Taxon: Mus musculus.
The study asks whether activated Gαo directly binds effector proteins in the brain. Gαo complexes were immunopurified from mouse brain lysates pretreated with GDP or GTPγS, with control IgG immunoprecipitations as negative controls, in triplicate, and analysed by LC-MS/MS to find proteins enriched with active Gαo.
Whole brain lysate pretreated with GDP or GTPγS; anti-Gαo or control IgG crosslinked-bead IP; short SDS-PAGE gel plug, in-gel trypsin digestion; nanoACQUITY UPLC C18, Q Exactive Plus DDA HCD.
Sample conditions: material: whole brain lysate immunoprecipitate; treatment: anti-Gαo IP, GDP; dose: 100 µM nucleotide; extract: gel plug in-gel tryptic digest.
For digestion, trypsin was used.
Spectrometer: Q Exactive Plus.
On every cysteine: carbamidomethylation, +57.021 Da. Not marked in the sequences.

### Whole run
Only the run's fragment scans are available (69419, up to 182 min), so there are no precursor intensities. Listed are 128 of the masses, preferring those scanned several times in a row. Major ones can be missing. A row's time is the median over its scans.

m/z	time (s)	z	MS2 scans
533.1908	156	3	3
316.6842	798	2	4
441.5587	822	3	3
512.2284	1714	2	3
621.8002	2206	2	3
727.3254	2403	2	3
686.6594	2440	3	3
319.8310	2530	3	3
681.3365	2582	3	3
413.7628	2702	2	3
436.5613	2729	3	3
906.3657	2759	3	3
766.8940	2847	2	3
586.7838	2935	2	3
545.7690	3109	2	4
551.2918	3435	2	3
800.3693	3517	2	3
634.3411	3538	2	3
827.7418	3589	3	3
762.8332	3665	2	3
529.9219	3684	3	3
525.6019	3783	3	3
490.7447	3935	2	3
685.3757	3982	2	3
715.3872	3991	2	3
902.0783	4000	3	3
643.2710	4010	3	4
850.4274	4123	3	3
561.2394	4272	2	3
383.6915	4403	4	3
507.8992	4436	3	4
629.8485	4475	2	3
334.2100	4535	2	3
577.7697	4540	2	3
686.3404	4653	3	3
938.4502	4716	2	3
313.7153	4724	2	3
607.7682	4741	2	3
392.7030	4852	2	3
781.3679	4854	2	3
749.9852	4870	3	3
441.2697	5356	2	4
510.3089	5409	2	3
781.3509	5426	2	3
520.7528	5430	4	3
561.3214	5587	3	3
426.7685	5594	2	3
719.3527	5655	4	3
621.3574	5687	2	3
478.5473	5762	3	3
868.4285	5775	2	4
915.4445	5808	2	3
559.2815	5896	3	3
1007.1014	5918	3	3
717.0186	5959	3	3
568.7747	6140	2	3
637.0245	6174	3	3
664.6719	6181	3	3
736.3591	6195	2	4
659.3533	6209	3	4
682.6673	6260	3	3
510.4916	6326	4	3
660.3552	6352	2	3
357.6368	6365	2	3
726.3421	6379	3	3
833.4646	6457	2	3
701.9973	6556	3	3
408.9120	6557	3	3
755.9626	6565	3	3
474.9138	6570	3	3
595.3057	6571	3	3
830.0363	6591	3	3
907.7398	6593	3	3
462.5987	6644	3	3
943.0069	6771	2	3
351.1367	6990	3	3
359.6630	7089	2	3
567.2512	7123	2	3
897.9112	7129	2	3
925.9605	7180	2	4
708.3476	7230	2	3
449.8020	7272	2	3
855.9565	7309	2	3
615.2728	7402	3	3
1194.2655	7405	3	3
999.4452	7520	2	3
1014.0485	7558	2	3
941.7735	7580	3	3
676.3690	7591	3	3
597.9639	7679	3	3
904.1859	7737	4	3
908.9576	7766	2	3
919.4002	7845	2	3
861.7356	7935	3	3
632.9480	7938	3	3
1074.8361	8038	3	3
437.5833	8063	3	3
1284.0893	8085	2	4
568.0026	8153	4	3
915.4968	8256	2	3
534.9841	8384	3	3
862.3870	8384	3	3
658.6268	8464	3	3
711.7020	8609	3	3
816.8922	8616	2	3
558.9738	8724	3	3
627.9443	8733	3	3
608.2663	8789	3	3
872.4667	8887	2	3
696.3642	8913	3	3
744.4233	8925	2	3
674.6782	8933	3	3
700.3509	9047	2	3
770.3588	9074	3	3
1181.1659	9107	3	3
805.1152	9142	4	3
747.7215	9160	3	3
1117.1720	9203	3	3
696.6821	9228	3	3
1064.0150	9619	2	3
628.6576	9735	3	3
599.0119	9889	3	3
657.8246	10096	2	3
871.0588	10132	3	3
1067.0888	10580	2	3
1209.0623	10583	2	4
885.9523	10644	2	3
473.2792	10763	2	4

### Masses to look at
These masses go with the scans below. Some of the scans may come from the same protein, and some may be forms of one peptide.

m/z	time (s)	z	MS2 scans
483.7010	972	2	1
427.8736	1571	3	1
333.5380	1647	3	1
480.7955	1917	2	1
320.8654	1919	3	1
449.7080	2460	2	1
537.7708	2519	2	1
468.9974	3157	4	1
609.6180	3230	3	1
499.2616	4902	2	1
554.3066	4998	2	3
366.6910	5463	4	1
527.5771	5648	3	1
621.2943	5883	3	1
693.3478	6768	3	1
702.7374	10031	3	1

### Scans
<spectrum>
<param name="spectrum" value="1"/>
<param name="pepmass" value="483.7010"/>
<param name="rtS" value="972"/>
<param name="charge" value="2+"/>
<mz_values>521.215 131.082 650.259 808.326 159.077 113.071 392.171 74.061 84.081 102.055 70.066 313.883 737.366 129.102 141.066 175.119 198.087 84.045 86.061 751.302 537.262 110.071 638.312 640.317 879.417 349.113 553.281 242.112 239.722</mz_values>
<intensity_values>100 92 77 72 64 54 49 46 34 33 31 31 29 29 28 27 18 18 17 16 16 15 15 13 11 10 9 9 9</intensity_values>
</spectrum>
Assigned peaks:
- imm(T), 74.061
- imm(E-H2O), 84.045
- imm(E), 102.055
- a2, 131.082
- b2-H2O, 141.066
- b2, 159.077
- y1, 175.119
- b3-H2O, 198.087
- y3, 392.171
- y4, 521.215
- y5, 650.259
- y6, 751.302
- y7, 808.326
Interpretation: GTGTEECGR
Assignment confidence: 99%
Alternatives: nothing close
Source protein: Metabotropic glutamate receptor 3 (Grm3, Q9QYS2)

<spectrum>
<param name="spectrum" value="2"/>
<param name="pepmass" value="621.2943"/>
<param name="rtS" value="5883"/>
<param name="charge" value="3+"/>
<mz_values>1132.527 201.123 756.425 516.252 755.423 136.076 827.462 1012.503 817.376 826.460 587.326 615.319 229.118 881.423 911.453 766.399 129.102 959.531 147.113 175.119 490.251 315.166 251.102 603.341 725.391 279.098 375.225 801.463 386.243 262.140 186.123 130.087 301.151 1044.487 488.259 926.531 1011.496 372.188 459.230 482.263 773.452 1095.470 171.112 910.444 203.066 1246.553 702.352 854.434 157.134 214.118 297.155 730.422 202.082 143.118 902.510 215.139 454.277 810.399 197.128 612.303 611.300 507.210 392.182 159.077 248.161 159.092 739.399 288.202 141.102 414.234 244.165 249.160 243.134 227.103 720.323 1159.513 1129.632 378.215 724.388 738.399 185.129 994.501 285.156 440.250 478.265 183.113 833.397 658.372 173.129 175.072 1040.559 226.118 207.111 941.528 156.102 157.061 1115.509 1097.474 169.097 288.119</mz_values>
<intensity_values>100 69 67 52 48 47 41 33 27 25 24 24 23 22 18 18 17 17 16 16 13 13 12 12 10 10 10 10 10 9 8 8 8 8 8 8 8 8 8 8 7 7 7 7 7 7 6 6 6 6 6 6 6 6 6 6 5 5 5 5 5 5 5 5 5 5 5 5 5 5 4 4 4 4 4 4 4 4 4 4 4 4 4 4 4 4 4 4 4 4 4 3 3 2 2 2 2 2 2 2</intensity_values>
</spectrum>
Assigned peaks:
- y1-H2O, 129.102
- y1-NH3, 130.087
- imm(Y), 136.076
- y1, 147.113
- internal GSG, 202.082
- y2, 262.140
- internal GSGV, 301.151
- y3, 375.225
- internal DYL, 392.182
- b5, 459.230
- a6, 488.259
- y4, 490.251
- internal DYLD, 507.210
- b6, 516.252
- a7, 587.326
- y5, 603.341
- b7, 615.319
- b8, 702.352
- y6, 766.399
- b9, 817.376
- y7, 881.423
- y8, 1044.487
- b11, 1095.470
- y9, 1159.513
- y10, 1246.553
Interpretation: RASGSGVSDYDYLDLDK picked at isotope +1
Assignment confidence: 99%
Alternatives: nothing close
Source protein: E3 ubiquitin-protein ligase TRIM9 (Trim9, Q8C7M3)

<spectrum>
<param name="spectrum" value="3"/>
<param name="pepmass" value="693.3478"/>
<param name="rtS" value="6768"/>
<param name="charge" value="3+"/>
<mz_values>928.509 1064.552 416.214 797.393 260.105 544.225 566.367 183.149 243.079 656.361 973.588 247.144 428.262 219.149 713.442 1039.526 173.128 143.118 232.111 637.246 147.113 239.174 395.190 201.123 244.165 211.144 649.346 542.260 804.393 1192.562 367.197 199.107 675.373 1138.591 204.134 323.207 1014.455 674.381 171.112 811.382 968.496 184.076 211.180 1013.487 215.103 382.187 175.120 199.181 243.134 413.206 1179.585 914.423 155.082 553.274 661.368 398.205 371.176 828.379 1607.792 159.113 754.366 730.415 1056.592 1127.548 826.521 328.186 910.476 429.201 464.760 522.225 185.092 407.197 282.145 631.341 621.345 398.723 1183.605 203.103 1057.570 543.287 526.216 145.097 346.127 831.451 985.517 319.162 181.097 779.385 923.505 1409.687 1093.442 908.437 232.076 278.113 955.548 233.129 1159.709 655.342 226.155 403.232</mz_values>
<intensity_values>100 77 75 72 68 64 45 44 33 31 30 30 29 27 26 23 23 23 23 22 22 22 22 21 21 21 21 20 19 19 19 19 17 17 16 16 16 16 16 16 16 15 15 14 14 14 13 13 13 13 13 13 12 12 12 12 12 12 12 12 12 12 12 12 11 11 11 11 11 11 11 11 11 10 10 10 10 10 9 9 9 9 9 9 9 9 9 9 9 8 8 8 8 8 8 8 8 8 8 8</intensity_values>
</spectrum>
Assigned peaks:
- y1, 147.113
- y2-H2O, 226.155
- y2, 244.165
- b8(2+), 398.205
- y10(2+), 542.260
- y9, 968.496
- y13, 1409.687
Interpretation: ESPPAGQKTPDSGHVSQEPK picked at isotope +2
Assignment confidence: 25%
Alternatives: anything else - 75%
Source protein: Rap1 GTPase-activating protein 1 (Rap1gap, A2ALS5), if the peptide is right

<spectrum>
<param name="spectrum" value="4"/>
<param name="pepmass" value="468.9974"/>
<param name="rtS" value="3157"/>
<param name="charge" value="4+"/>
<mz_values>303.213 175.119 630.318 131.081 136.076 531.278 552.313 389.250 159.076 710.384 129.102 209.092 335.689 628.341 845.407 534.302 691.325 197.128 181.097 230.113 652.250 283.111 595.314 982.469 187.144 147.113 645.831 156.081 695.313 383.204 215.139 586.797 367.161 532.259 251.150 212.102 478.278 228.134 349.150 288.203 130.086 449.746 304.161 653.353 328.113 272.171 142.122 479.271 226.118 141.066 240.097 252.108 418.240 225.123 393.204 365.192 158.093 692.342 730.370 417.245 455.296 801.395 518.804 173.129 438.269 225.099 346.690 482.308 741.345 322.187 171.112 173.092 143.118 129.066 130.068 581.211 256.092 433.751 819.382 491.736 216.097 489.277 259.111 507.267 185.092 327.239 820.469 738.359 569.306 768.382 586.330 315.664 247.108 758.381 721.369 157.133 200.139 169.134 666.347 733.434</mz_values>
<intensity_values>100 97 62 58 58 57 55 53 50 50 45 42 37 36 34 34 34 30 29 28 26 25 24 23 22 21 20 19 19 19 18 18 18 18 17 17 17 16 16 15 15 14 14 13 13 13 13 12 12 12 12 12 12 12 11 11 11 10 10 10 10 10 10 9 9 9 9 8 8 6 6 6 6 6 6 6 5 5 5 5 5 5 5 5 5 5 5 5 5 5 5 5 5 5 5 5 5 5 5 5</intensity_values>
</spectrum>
Assigned peaks:
- a2, 131.081
- b2-H2O, 141.066
- y1-NH3, 158.093
- b2, 159.076
- y1, 175.119
- b3-H2O, 212.102
- b3, 230.113
- y2, 303.213
- y5(2+), 315.664
- internal ALH, 322.187
- internal PDD, 328.113
- internal LHN, 365.192
- y3, 418.240
- internal LHNI, 478.278
- y8(2+), 491.736
- y5, 630.318
- y12-H2O(2+), 721.369
- y12(2+), 730.370
- y6-NH3, 741.345
- y6, 758.381
- y7, 845.407
- y8, 982.469
Interpretation: ASAALHNIIHSQPDDKR
Assignment confidence: 99%
Alternatives: nothing close
Source protein: Adenomatous polyposis coli protein (Apc, Q61315)

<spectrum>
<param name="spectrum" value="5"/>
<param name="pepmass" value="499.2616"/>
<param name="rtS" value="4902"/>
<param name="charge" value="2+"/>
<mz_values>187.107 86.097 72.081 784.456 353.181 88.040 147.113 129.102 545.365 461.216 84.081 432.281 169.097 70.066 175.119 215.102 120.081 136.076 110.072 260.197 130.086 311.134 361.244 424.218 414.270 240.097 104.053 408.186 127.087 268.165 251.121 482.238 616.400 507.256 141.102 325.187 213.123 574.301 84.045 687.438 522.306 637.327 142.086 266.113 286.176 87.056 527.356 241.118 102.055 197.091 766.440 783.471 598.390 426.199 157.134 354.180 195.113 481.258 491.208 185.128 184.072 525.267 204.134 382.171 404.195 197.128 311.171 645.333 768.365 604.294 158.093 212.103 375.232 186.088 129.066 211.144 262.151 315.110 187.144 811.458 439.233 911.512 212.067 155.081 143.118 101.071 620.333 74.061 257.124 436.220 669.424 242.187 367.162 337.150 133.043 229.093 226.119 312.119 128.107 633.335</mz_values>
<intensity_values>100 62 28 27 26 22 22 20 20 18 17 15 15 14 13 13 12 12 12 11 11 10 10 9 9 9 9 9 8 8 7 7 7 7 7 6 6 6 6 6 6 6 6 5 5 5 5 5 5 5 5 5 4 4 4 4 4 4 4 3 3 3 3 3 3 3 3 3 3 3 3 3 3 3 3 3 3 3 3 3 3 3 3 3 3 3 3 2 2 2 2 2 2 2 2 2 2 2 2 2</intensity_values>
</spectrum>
Assigned peaks:
- imm(P), 70.066
- a1, 84.045
- imm(K-NH3), 84.081
- imm(L/I), 86.097
- imm(Q), 101.071
- y1-H2O, 129.102
- y1-NH3, 130.086
- imm(C(cam)), 133.043
- y1, 147.113
- a2, 212.103
- b2, 240.097
- internal IGP, 268.165
- internal GPC, 315.110
- a3, 325.187
- b3, 353.181
- y3, 404.195
- b4, 424.218
- y4, 461.216
- y5, 574.301
- y6, 645.333
Interpretation: (-17.03)-QQLAIGPCK
Assignment confidence: 99%
Alternatives: nothing close
Source protein: Arf-GAP with GTPase, ANK repeat and PH domain-containing protein 3 (Agap3, Q8VHH5)

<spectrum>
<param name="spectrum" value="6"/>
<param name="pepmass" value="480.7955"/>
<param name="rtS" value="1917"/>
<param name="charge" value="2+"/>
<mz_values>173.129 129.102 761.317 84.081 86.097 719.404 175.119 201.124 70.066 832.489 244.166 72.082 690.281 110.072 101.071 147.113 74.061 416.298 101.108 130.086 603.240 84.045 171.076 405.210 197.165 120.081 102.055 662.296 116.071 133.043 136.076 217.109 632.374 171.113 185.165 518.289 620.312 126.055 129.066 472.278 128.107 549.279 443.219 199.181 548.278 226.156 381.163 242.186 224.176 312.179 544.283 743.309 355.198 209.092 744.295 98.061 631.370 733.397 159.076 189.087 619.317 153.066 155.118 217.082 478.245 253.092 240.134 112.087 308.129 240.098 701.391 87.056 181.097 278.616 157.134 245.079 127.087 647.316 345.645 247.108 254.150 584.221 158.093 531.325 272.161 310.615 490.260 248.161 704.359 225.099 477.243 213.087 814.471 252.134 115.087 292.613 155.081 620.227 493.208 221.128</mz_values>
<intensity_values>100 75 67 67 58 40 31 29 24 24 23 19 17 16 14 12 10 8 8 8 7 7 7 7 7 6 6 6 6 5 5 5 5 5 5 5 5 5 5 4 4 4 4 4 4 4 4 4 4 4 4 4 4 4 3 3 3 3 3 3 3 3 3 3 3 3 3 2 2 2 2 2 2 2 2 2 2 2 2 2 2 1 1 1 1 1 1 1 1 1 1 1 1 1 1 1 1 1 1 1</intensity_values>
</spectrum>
Assigned peaks:
- imm(T), 74.061
- imm(K-NH3), 84.081
- imm(L/I), 86.097
- a1, 101.108
- imm(R-NH3), 112.087
- y1-NH3, 158.093
- y1, 175.119
- b2-H2O, 224.176
- b2, 242.186
- y3, 416.298
- p-NH3(2+), 472.278
- y4, 531.325
- y5, 632.374
- y6-H2O, 701.391
- y6, 719.404
- y7-H2O, 814.471
- y7, 832.489
Interpretation: KLSTDLKR
Assignment confidence: 99%
Alternatives: nothing close
Source protein: Arf-GAP with GTPase, ANK repeat and PH domain-containing protein 3 (Agap3, Q8VHH5)

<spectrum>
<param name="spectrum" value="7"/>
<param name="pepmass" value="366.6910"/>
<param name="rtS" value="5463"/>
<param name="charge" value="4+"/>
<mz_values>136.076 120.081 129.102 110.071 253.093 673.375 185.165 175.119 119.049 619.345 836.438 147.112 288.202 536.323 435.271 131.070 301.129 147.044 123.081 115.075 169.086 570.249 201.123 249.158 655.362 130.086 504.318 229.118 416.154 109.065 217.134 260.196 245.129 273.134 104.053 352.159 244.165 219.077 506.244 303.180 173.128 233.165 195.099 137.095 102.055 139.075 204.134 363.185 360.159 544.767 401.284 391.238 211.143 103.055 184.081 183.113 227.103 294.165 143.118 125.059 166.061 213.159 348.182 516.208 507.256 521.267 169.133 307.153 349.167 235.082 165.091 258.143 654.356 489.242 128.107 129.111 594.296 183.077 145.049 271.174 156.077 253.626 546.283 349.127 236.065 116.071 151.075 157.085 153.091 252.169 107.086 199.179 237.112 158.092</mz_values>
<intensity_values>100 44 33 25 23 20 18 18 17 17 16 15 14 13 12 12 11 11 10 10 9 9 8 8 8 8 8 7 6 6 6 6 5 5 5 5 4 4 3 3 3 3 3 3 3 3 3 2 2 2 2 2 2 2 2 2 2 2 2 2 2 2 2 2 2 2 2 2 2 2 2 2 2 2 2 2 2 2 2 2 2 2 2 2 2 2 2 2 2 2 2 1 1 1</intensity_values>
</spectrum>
Assigned peaks:
- imm(H), 110.071
- imm(F), 120.081
- imm(Y), 136.076
- y1-NH3, 158.092
- y1, 175.119
- internal LV-CO, 185.165
- internal LV, 213.159
- a2, 249.158
- internal DH, 253.093
- y2-NH3, 271.174
- internal HY-CO, 273.134
- y2, 288.202
- internal HY, 301.129
- internal VDH, 352.159
- internal DHY, 416.154
- y3, 435.271
- y4, 536.323
- y8(2+), 544.767
- y9(2+), 594.296
- y5-H2O, 655.362
- y5, 673.375
- y6, 836.438
Interpretation: YLVDHYHTFLR
Assignment confidence: 99%
Alternatives: nothing close
Source protein: Transmembrane protein 254 (Tmem254, P0DN89)

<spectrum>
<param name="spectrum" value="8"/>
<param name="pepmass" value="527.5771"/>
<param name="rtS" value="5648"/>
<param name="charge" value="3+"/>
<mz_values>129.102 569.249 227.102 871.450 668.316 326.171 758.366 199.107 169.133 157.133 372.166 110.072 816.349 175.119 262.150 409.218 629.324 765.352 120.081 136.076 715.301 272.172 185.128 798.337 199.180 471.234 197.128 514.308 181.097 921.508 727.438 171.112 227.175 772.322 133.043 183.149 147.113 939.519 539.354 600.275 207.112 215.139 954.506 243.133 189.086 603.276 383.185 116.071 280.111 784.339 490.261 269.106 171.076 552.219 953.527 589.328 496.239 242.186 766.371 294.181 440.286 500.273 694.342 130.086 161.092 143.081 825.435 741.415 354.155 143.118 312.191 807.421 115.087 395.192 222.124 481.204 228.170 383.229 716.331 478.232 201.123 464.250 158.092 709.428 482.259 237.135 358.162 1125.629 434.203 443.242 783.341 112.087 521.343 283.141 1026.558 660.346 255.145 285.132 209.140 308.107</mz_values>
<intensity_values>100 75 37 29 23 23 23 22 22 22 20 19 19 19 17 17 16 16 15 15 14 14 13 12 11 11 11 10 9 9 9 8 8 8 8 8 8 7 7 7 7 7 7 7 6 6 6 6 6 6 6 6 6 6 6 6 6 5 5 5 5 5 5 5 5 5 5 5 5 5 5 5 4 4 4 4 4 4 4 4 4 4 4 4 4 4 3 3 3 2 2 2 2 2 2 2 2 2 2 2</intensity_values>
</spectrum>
Assigned peaks:
- imm(H), 110.072
- imm(R-NH3), 112.087
- imm(F), 120.081
- imm(C(cam)), 133.043
- y1-NH3, 158.092
- y1, 175.119
- a2, 207.112
- y2, 262.150
- y4(2+), 285.132
- b3-H2O, 354.155
- b3, 372.166
- y6(2+), 383.185
- y3, 409.218
- a4, 443.242
- b4, 471.234
- internal HVED, 481.204
- y4-NH3, 552.219
- y4, 569.249
- b5, 600.275
- y5, 668.316
- b6, 715.301
- b7-H2O, 798.337
- b7, 816.349
Interpretation: SFHVEDTPVCFSR
Assignment confidence: 99%
Alternatives: nothing close
Source protein: Adenomatous polyposis coli protein (Apc, Q61315)

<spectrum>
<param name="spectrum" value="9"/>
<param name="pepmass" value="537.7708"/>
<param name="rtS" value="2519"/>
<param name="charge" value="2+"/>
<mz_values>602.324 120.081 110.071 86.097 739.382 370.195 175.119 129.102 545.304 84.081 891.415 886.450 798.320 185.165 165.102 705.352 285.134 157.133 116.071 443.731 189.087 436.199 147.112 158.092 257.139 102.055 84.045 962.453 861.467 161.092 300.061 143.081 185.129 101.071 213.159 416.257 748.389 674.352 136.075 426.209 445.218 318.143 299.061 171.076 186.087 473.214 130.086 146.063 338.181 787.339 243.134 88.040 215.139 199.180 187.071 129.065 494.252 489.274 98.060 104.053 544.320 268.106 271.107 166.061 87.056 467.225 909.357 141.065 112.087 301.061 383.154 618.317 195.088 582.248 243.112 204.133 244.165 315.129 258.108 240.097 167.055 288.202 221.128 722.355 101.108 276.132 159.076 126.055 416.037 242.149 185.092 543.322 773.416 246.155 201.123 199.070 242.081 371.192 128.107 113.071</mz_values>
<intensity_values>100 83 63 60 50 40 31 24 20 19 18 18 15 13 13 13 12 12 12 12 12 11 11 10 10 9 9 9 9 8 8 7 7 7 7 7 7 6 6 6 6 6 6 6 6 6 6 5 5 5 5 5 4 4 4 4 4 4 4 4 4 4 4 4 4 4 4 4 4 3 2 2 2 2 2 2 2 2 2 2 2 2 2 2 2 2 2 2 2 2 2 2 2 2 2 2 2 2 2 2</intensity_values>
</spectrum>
Assigned peaks:
- imm(E-H2O), 84.045
- imm(L/I), 86.097
- imm(Q), 101.071
- imm(E), 102.055
- imm(H), 110.071
- imm(R-NH3), 112.087
- imm(F), 120.081
- y1-NH3, 158.092
- internal GE-CO, 159.076
- a2, 161.092
- b2-H2O, 171.076
- y1, 175.119
- internal GE, 187.071
- b2, 189.087
- internal HG, 195.088
- internal EQ-H2O, 240.097
- internal FH-CO, 257.139
- internal EQ, 258.108
- internal FH, 285.134
- y2, 288.202
- internal GEQ, 315.129
- b3-H2O, 318.143
- y6(2+), 370.195
- y3, 416.257
- y7(2+), 443.731
- a4, 445.218
- b4, 473.214
- y8(2+), 494.252
- y4, 545.304
- y5, 602.324
- y6-NH3, 722.355
- y6, 739.382
- b7, 787.339
- y7, 886.450
Interpretation: STFHGEQLR
Assignment confidence: 99%
Alternatives: nothing close
Source protein: Serine/threonine-protein kinase MARK1 (Mark1, Q8VHJ5)
Apparently also in the isolation window: LAGESESNLR, 2+, precursor 538.27. Ions: b2 185.129, b3 242.149, b4 371.192, y4 489.274, y5 618.317, y6 705.352, y8 891.415, y9 962.453

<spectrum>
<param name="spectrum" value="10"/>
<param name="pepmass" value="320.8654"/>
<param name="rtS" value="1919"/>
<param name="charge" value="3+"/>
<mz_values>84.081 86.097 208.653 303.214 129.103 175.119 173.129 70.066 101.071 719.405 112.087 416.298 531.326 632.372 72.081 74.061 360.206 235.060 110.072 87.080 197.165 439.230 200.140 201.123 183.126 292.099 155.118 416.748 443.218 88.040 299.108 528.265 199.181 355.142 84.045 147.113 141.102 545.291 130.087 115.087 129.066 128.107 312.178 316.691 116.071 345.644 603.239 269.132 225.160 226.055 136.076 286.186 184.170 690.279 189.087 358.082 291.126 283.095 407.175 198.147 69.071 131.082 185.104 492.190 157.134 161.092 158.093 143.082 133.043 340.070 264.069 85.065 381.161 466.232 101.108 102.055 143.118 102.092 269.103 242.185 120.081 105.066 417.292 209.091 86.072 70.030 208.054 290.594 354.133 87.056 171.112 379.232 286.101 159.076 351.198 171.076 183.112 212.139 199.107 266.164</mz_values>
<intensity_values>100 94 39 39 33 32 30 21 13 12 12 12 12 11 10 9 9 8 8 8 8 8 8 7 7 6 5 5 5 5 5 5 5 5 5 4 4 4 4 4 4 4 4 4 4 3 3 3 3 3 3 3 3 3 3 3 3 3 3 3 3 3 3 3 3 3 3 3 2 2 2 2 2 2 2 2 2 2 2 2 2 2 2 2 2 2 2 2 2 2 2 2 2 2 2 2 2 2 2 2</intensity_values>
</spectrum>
The same neutral mass as scan 6, in a different charge state and at about the same time. The peaks in common include that scan's b2, y1, y3, y4, y5 and y6.
Assigned peaks:
- imm(T), 74.061
- imm(K-NH3), 84.081
- imm(L/I), 86.097
- imm(D), 88.040
- a1, 101.108
- imm(R-NH3), 112.087
- y1-NH3, 158.093
- y1, 175.119
- y3-NH3(2+), 200.140
- y3(2+), 208.653
- b2-NH3, 225.160
- b2, 242.185
- y4(2+), 266.164
- y2-NH3, 286.186
- y2, 303.214
- y5(2+), 316.691
- y6-H2O(2+), 351.198
- y6(2+), 360.206
- y3, 416.298
- y7(2+), 416.748
- b5-NH3, 528.265
- y4, 531.326
- b5, 545.291
- y5, 632.372
- y6, 719.405
Interpretation: KLSTDLKR
Assignment confidence: 99%
Alternatives: nothing close
Source protein: Arf-GAP with GTPase, ANK repeat and PH domain-containing protein 3 (Agap3, Q8VHH5)

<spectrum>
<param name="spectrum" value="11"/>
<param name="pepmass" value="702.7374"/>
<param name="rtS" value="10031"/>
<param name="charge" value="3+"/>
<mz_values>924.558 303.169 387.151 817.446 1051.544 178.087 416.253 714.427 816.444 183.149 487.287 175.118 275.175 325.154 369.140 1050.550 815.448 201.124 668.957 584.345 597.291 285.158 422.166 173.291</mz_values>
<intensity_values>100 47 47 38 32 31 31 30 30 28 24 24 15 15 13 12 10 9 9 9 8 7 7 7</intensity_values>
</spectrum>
Assigned peaks:
- y1, 175.118
- a2, 275.175
- b2-H2O, 285.158
- b2, 303.169
- internal PSSD, 387.151
- b3, 416.253
- b4, 487.287
- b5, 584.345
- y6, 714.427
- y8, 924.558
Interpretation: (+42.01)-LFLAPLPSSDVPLGQQLLR
Assignment confidence: 40%
Alternatives: anything else - 60%
Source protein: Arf-GAP with GTPase, ANK repeat and PH domain-containing protein 3 (Agap3, Q8VHH5), if the peptide is right

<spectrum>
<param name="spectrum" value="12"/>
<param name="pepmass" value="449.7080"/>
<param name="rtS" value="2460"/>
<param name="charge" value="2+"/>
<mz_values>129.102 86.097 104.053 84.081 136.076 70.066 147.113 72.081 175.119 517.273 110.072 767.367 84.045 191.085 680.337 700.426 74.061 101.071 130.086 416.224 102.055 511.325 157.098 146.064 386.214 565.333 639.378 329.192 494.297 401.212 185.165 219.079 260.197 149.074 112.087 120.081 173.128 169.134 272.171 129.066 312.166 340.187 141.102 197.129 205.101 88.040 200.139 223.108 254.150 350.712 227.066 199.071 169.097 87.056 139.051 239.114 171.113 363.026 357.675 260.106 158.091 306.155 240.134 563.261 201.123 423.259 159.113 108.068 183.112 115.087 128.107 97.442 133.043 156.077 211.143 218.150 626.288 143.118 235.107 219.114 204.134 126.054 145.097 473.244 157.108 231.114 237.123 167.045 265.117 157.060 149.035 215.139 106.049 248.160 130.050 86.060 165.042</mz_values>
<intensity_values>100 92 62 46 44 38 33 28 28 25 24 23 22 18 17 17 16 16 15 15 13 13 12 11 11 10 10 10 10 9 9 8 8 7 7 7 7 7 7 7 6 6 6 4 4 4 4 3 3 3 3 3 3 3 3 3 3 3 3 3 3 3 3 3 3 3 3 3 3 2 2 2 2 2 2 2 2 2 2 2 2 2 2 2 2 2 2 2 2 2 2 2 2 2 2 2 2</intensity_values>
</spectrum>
Assigned peaks:
- imm(P), 70.066
- imm(T), 74.061
- imm(M), 104.053
- imm(R-NH3), 112.087
- imm(Y), 136.076
- y1-H2O, 157.108
- y1-NH3, 158.091
- y1, 175.119
- a2, 191.085
- b2, 219.079
- y3-NH3, 312.166
- y3, 329.192
- y4, 416.224
- y5, 517.273
- y6, 680.337
- y7, 767.367
Interpretation: MSYTSPGR
Assignment confidence: 99%
Alternatives: nothing close
Source protein: Adenomatous polyposis coli protein (Apc, Q61315)

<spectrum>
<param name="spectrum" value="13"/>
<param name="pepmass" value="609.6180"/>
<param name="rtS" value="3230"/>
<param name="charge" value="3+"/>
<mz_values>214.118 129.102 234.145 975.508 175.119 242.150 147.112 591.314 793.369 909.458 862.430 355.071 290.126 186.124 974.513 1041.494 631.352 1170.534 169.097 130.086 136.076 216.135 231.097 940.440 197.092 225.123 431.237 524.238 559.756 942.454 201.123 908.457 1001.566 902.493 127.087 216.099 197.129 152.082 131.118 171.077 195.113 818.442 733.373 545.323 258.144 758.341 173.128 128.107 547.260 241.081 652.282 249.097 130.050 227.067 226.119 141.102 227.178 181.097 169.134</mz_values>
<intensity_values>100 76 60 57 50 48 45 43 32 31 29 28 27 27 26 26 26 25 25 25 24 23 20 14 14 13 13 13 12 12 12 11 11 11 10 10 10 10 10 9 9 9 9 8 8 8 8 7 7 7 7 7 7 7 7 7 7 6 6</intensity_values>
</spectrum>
Assigned peaks:
- y1-H2O, 129.102
- y1-NH3, 130.086
- y1, 147.112
- a2, 186.124
- b2-NH3, 197.092
- b2, 214.118
- y2-H2O, 216.135
- y2, 234.145
- y5, 591.314
- y7, 793.369
- y8, 940.440
- y9, 1041.494
- y10, 1170.534
Interpretation: VNVNTEETFSDNKDSK
Assignment confidence: 99%
Alternatives: nothing close
Source protein: Adenomatous polyposis coli protein (Apc, Q61315)

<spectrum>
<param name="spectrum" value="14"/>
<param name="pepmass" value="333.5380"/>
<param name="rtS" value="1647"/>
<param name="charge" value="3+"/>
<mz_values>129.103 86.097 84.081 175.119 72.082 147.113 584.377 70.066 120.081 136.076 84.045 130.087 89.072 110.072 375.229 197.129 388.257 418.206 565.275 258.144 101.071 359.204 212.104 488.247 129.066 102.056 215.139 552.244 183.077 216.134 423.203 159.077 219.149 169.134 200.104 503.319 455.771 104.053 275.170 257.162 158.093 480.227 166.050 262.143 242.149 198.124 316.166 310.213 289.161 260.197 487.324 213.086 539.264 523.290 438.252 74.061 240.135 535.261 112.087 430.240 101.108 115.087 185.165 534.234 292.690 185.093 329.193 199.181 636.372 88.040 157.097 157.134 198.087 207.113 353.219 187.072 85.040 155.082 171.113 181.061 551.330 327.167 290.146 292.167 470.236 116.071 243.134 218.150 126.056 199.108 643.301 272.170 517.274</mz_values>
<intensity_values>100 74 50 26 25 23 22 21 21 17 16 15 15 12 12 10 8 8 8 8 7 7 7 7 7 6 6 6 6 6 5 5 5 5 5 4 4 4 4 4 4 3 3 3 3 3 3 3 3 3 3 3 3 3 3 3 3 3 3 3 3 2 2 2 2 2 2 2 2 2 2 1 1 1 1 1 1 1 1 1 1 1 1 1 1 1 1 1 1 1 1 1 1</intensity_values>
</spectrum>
Assigned peaks:
- imm(P), 70.066
- imm(V), 72.082
- y1(2+), 74.061
- imm(Q-NH3), 84.045
- imm(K-NH3), 84.081
- imm(L/I), 86.097
- imm(Q), 101.071
- imm(K), 101.108
- y1-H2O, 129.103
- y1-NH3, 130.087
- y1, 147.113
- b2-NH3, 183.077
- b2, 200.104
- y2-H2O, 257.162
- y2-NH3, 258.144
- y2, 275.170
- y5(2+), 292.690
- internal PVL, 310.213
- y3, 388.257
- y8-NH3(2+), 455.771
- y4, 487.324
- y5, 584.377
Interpretation: AQSKPVLQK
Assignment confidence: 99%
Alternatives: nothing close
Source protein: Adenomatous polyposis coli protein (Apc, Q61315)

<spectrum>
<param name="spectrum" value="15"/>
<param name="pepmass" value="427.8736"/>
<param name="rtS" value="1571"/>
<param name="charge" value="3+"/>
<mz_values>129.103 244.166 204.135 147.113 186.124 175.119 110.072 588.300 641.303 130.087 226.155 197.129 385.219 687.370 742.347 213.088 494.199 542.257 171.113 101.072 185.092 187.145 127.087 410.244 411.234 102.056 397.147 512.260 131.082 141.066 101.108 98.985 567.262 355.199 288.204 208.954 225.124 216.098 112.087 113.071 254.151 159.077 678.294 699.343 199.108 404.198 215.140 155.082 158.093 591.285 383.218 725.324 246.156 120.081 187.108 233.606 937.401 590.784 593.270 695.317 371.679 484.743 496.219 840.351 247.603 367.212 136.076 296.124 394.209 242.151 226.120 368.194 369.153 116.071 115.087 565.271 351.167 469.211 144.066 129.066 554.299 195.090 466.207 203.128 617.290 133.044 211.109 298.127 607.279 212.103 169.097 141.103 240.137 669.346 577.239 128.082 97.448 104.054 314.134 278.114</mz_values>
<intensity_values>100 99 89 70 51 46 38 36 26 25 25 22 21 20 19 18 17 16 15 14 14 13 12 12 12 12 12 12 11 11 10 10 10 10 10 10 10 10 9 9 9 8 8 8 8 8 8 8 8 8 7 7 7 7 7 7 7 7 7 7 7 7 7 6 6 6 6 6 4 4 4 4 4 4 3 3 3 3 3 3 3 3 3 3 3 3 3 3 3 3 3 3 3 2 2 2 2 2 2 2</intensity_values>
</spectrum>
Assigned peaks:
- imm(Q), 101.072
- imm(K), 101.108
- imm(E), 102.056
- imm(H), 110.072
- y1-H2O, 129.103
- y1-NH3, 130.087
- y1, 147.113
- a2, 171.113
- y3(2+), 187.108
- b2, 199.108
- y2-H2O, 226.155
- y2, 244.166
- b3-H2O, 296.124
- b6(2+), 298.127
- b3, 314.134
- y3-H2O, 355.199
- internal DSGH, 397.147
- y9(2+), 484.743
- internal PDSGH, 494.199
- y10(2+), 542.257
- b6-H2O, 577.239
- y5, 588.300
- y11(2+), 590.784
- y11(2+) isotope, 591.285
- internal PDSGHV, 593.270
- p(2+), 641.303
- y6, 687.370
Interpretation: TPDSGHVSQEPK
Assignment confidence: 99%
Alternatives: nothing close
Source protein: Rap1 GTPase-activating protein 1 (Rap1gap, A2ALS5)

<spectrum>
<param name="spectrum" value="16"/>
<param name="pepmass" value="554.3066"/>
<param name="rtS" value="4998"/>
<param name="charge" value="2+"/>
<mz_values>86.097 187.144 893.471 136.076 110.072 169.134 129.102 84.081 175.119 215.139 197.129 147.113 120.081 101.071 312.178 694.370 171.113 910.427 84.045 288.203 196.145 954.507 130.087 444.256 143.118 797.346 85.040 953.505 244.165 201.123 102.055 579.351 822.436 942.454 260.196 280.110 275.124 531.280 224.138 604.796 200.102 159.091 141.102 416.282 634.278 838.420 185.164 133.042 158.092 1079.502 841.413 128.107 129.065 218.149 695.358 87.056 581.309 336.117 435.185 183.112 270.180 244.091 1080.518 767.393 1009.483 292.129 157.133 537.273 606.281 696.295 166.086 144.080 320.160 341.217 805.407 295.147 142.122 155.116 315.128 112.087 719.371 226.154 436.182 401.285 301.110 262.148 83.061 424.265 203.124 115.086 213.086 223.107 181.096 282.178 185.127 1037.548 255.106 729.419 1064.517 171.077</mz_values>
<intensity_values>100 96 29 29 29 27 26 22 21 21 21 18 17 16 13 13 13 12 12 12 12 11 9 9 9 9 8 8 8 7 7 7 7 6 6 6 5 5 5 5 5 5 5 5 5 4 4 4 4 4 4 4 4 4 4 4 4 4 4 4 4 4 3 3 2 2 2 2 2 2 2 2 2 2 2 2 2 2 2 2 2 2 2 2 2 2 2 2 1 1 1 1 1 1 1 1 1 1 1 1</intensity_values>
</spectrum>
Assigned peaks:
- imm(Q-NH3), 84.045
- imm(K-NH3), 84.081
- imm(L/I), 86.097
- imm(Q), 101.071
- y1-H2O, 129.102
- y1-NH3, 130.087
- imm(Y), 136.076
- y1, 147.113
- internal IA-CO, 157.133
- internal IA, 185.127
- a2, 187.144
- b2-H2O, 197.129
- internal AQ, 200.102
- b2, 215.139
- internal QD, 244.091
- y2, 260.196
- internal GVL, 270.180
- internal AQD, 315.128
- internal YGV, 320.160
- internal DYG, 336.117
- y4, 416.282
- internal DYGV, 435.185
- y5, 579.351
- y6, 694.370
- y7-NH3, 805.407
- y7, 822.436
- y8, 893.471
Interpretation: TIAQDYGVLK
Assignment confidence: 99%
Alternatives: nothing close
Source protein: Peroxiredoxin-1 (Prdx1, P35700)

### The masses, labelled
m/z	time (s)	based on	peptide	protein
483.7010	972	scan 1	GTGTEECGR	Grm3
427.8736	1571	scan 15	TPDSGHVSQEPK	Rap1gap
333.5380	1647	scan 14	AQSKPVLQK	Apc
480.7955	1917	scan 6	KLSTDLKR	Agap3
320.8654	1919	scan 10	KLSTDLKR	Agap3
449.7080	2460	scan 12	MSYTSPGR	Apc
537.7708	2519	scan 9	STFHGEQLR	Mark1
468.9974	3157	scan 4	ASAALHNIIHSQPDDKR	Apc
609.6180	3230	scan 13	VNVNTEETFSDNKDSK	Apc
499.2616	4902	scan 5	(-17.03)-QQLAIGPCK	Agap3
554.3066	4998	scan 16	TIAQDYGVLK	Prdx1
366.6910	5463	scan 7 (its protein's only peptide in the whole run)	YLVDHYHTFLR	Tmem254 (rests on one peptide)
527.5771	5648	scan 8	SFHVEDTPVCFSR	Apc
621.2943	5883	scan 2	RASGSGVSDYDYLDLDK picked at isotope +1	Trim9
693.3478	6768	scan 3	ESPPAGQKTPDSGHVSQEPK picked at isotope +2 (only a guess)	Rap1gap, if the peptide is right
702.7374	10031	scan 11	(+42.01)-LFLAPLPSSDVPLGQQLLR (only a guess)	Agap3, if the peptide is right

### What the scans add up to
- Scans 4, 8, 12, 13 and 14: 5 peptides of Adenomatous polyposis coli protein (Apc, Q61315). These scans cover residues 381-397, 1795-1810, 1919-1927, 2010-2022 and 2364-2371 of its 2845 residues.
- Scans 5, 6 and 10: 2 peptides of Arf-GAP with GTPase, ANK repeat and PH domain-containing protein 3 (Agap3, Q8VHH5). These scans cover residues 252-259 and 291-299 of its 910 residues. Scan 11 may belong here too.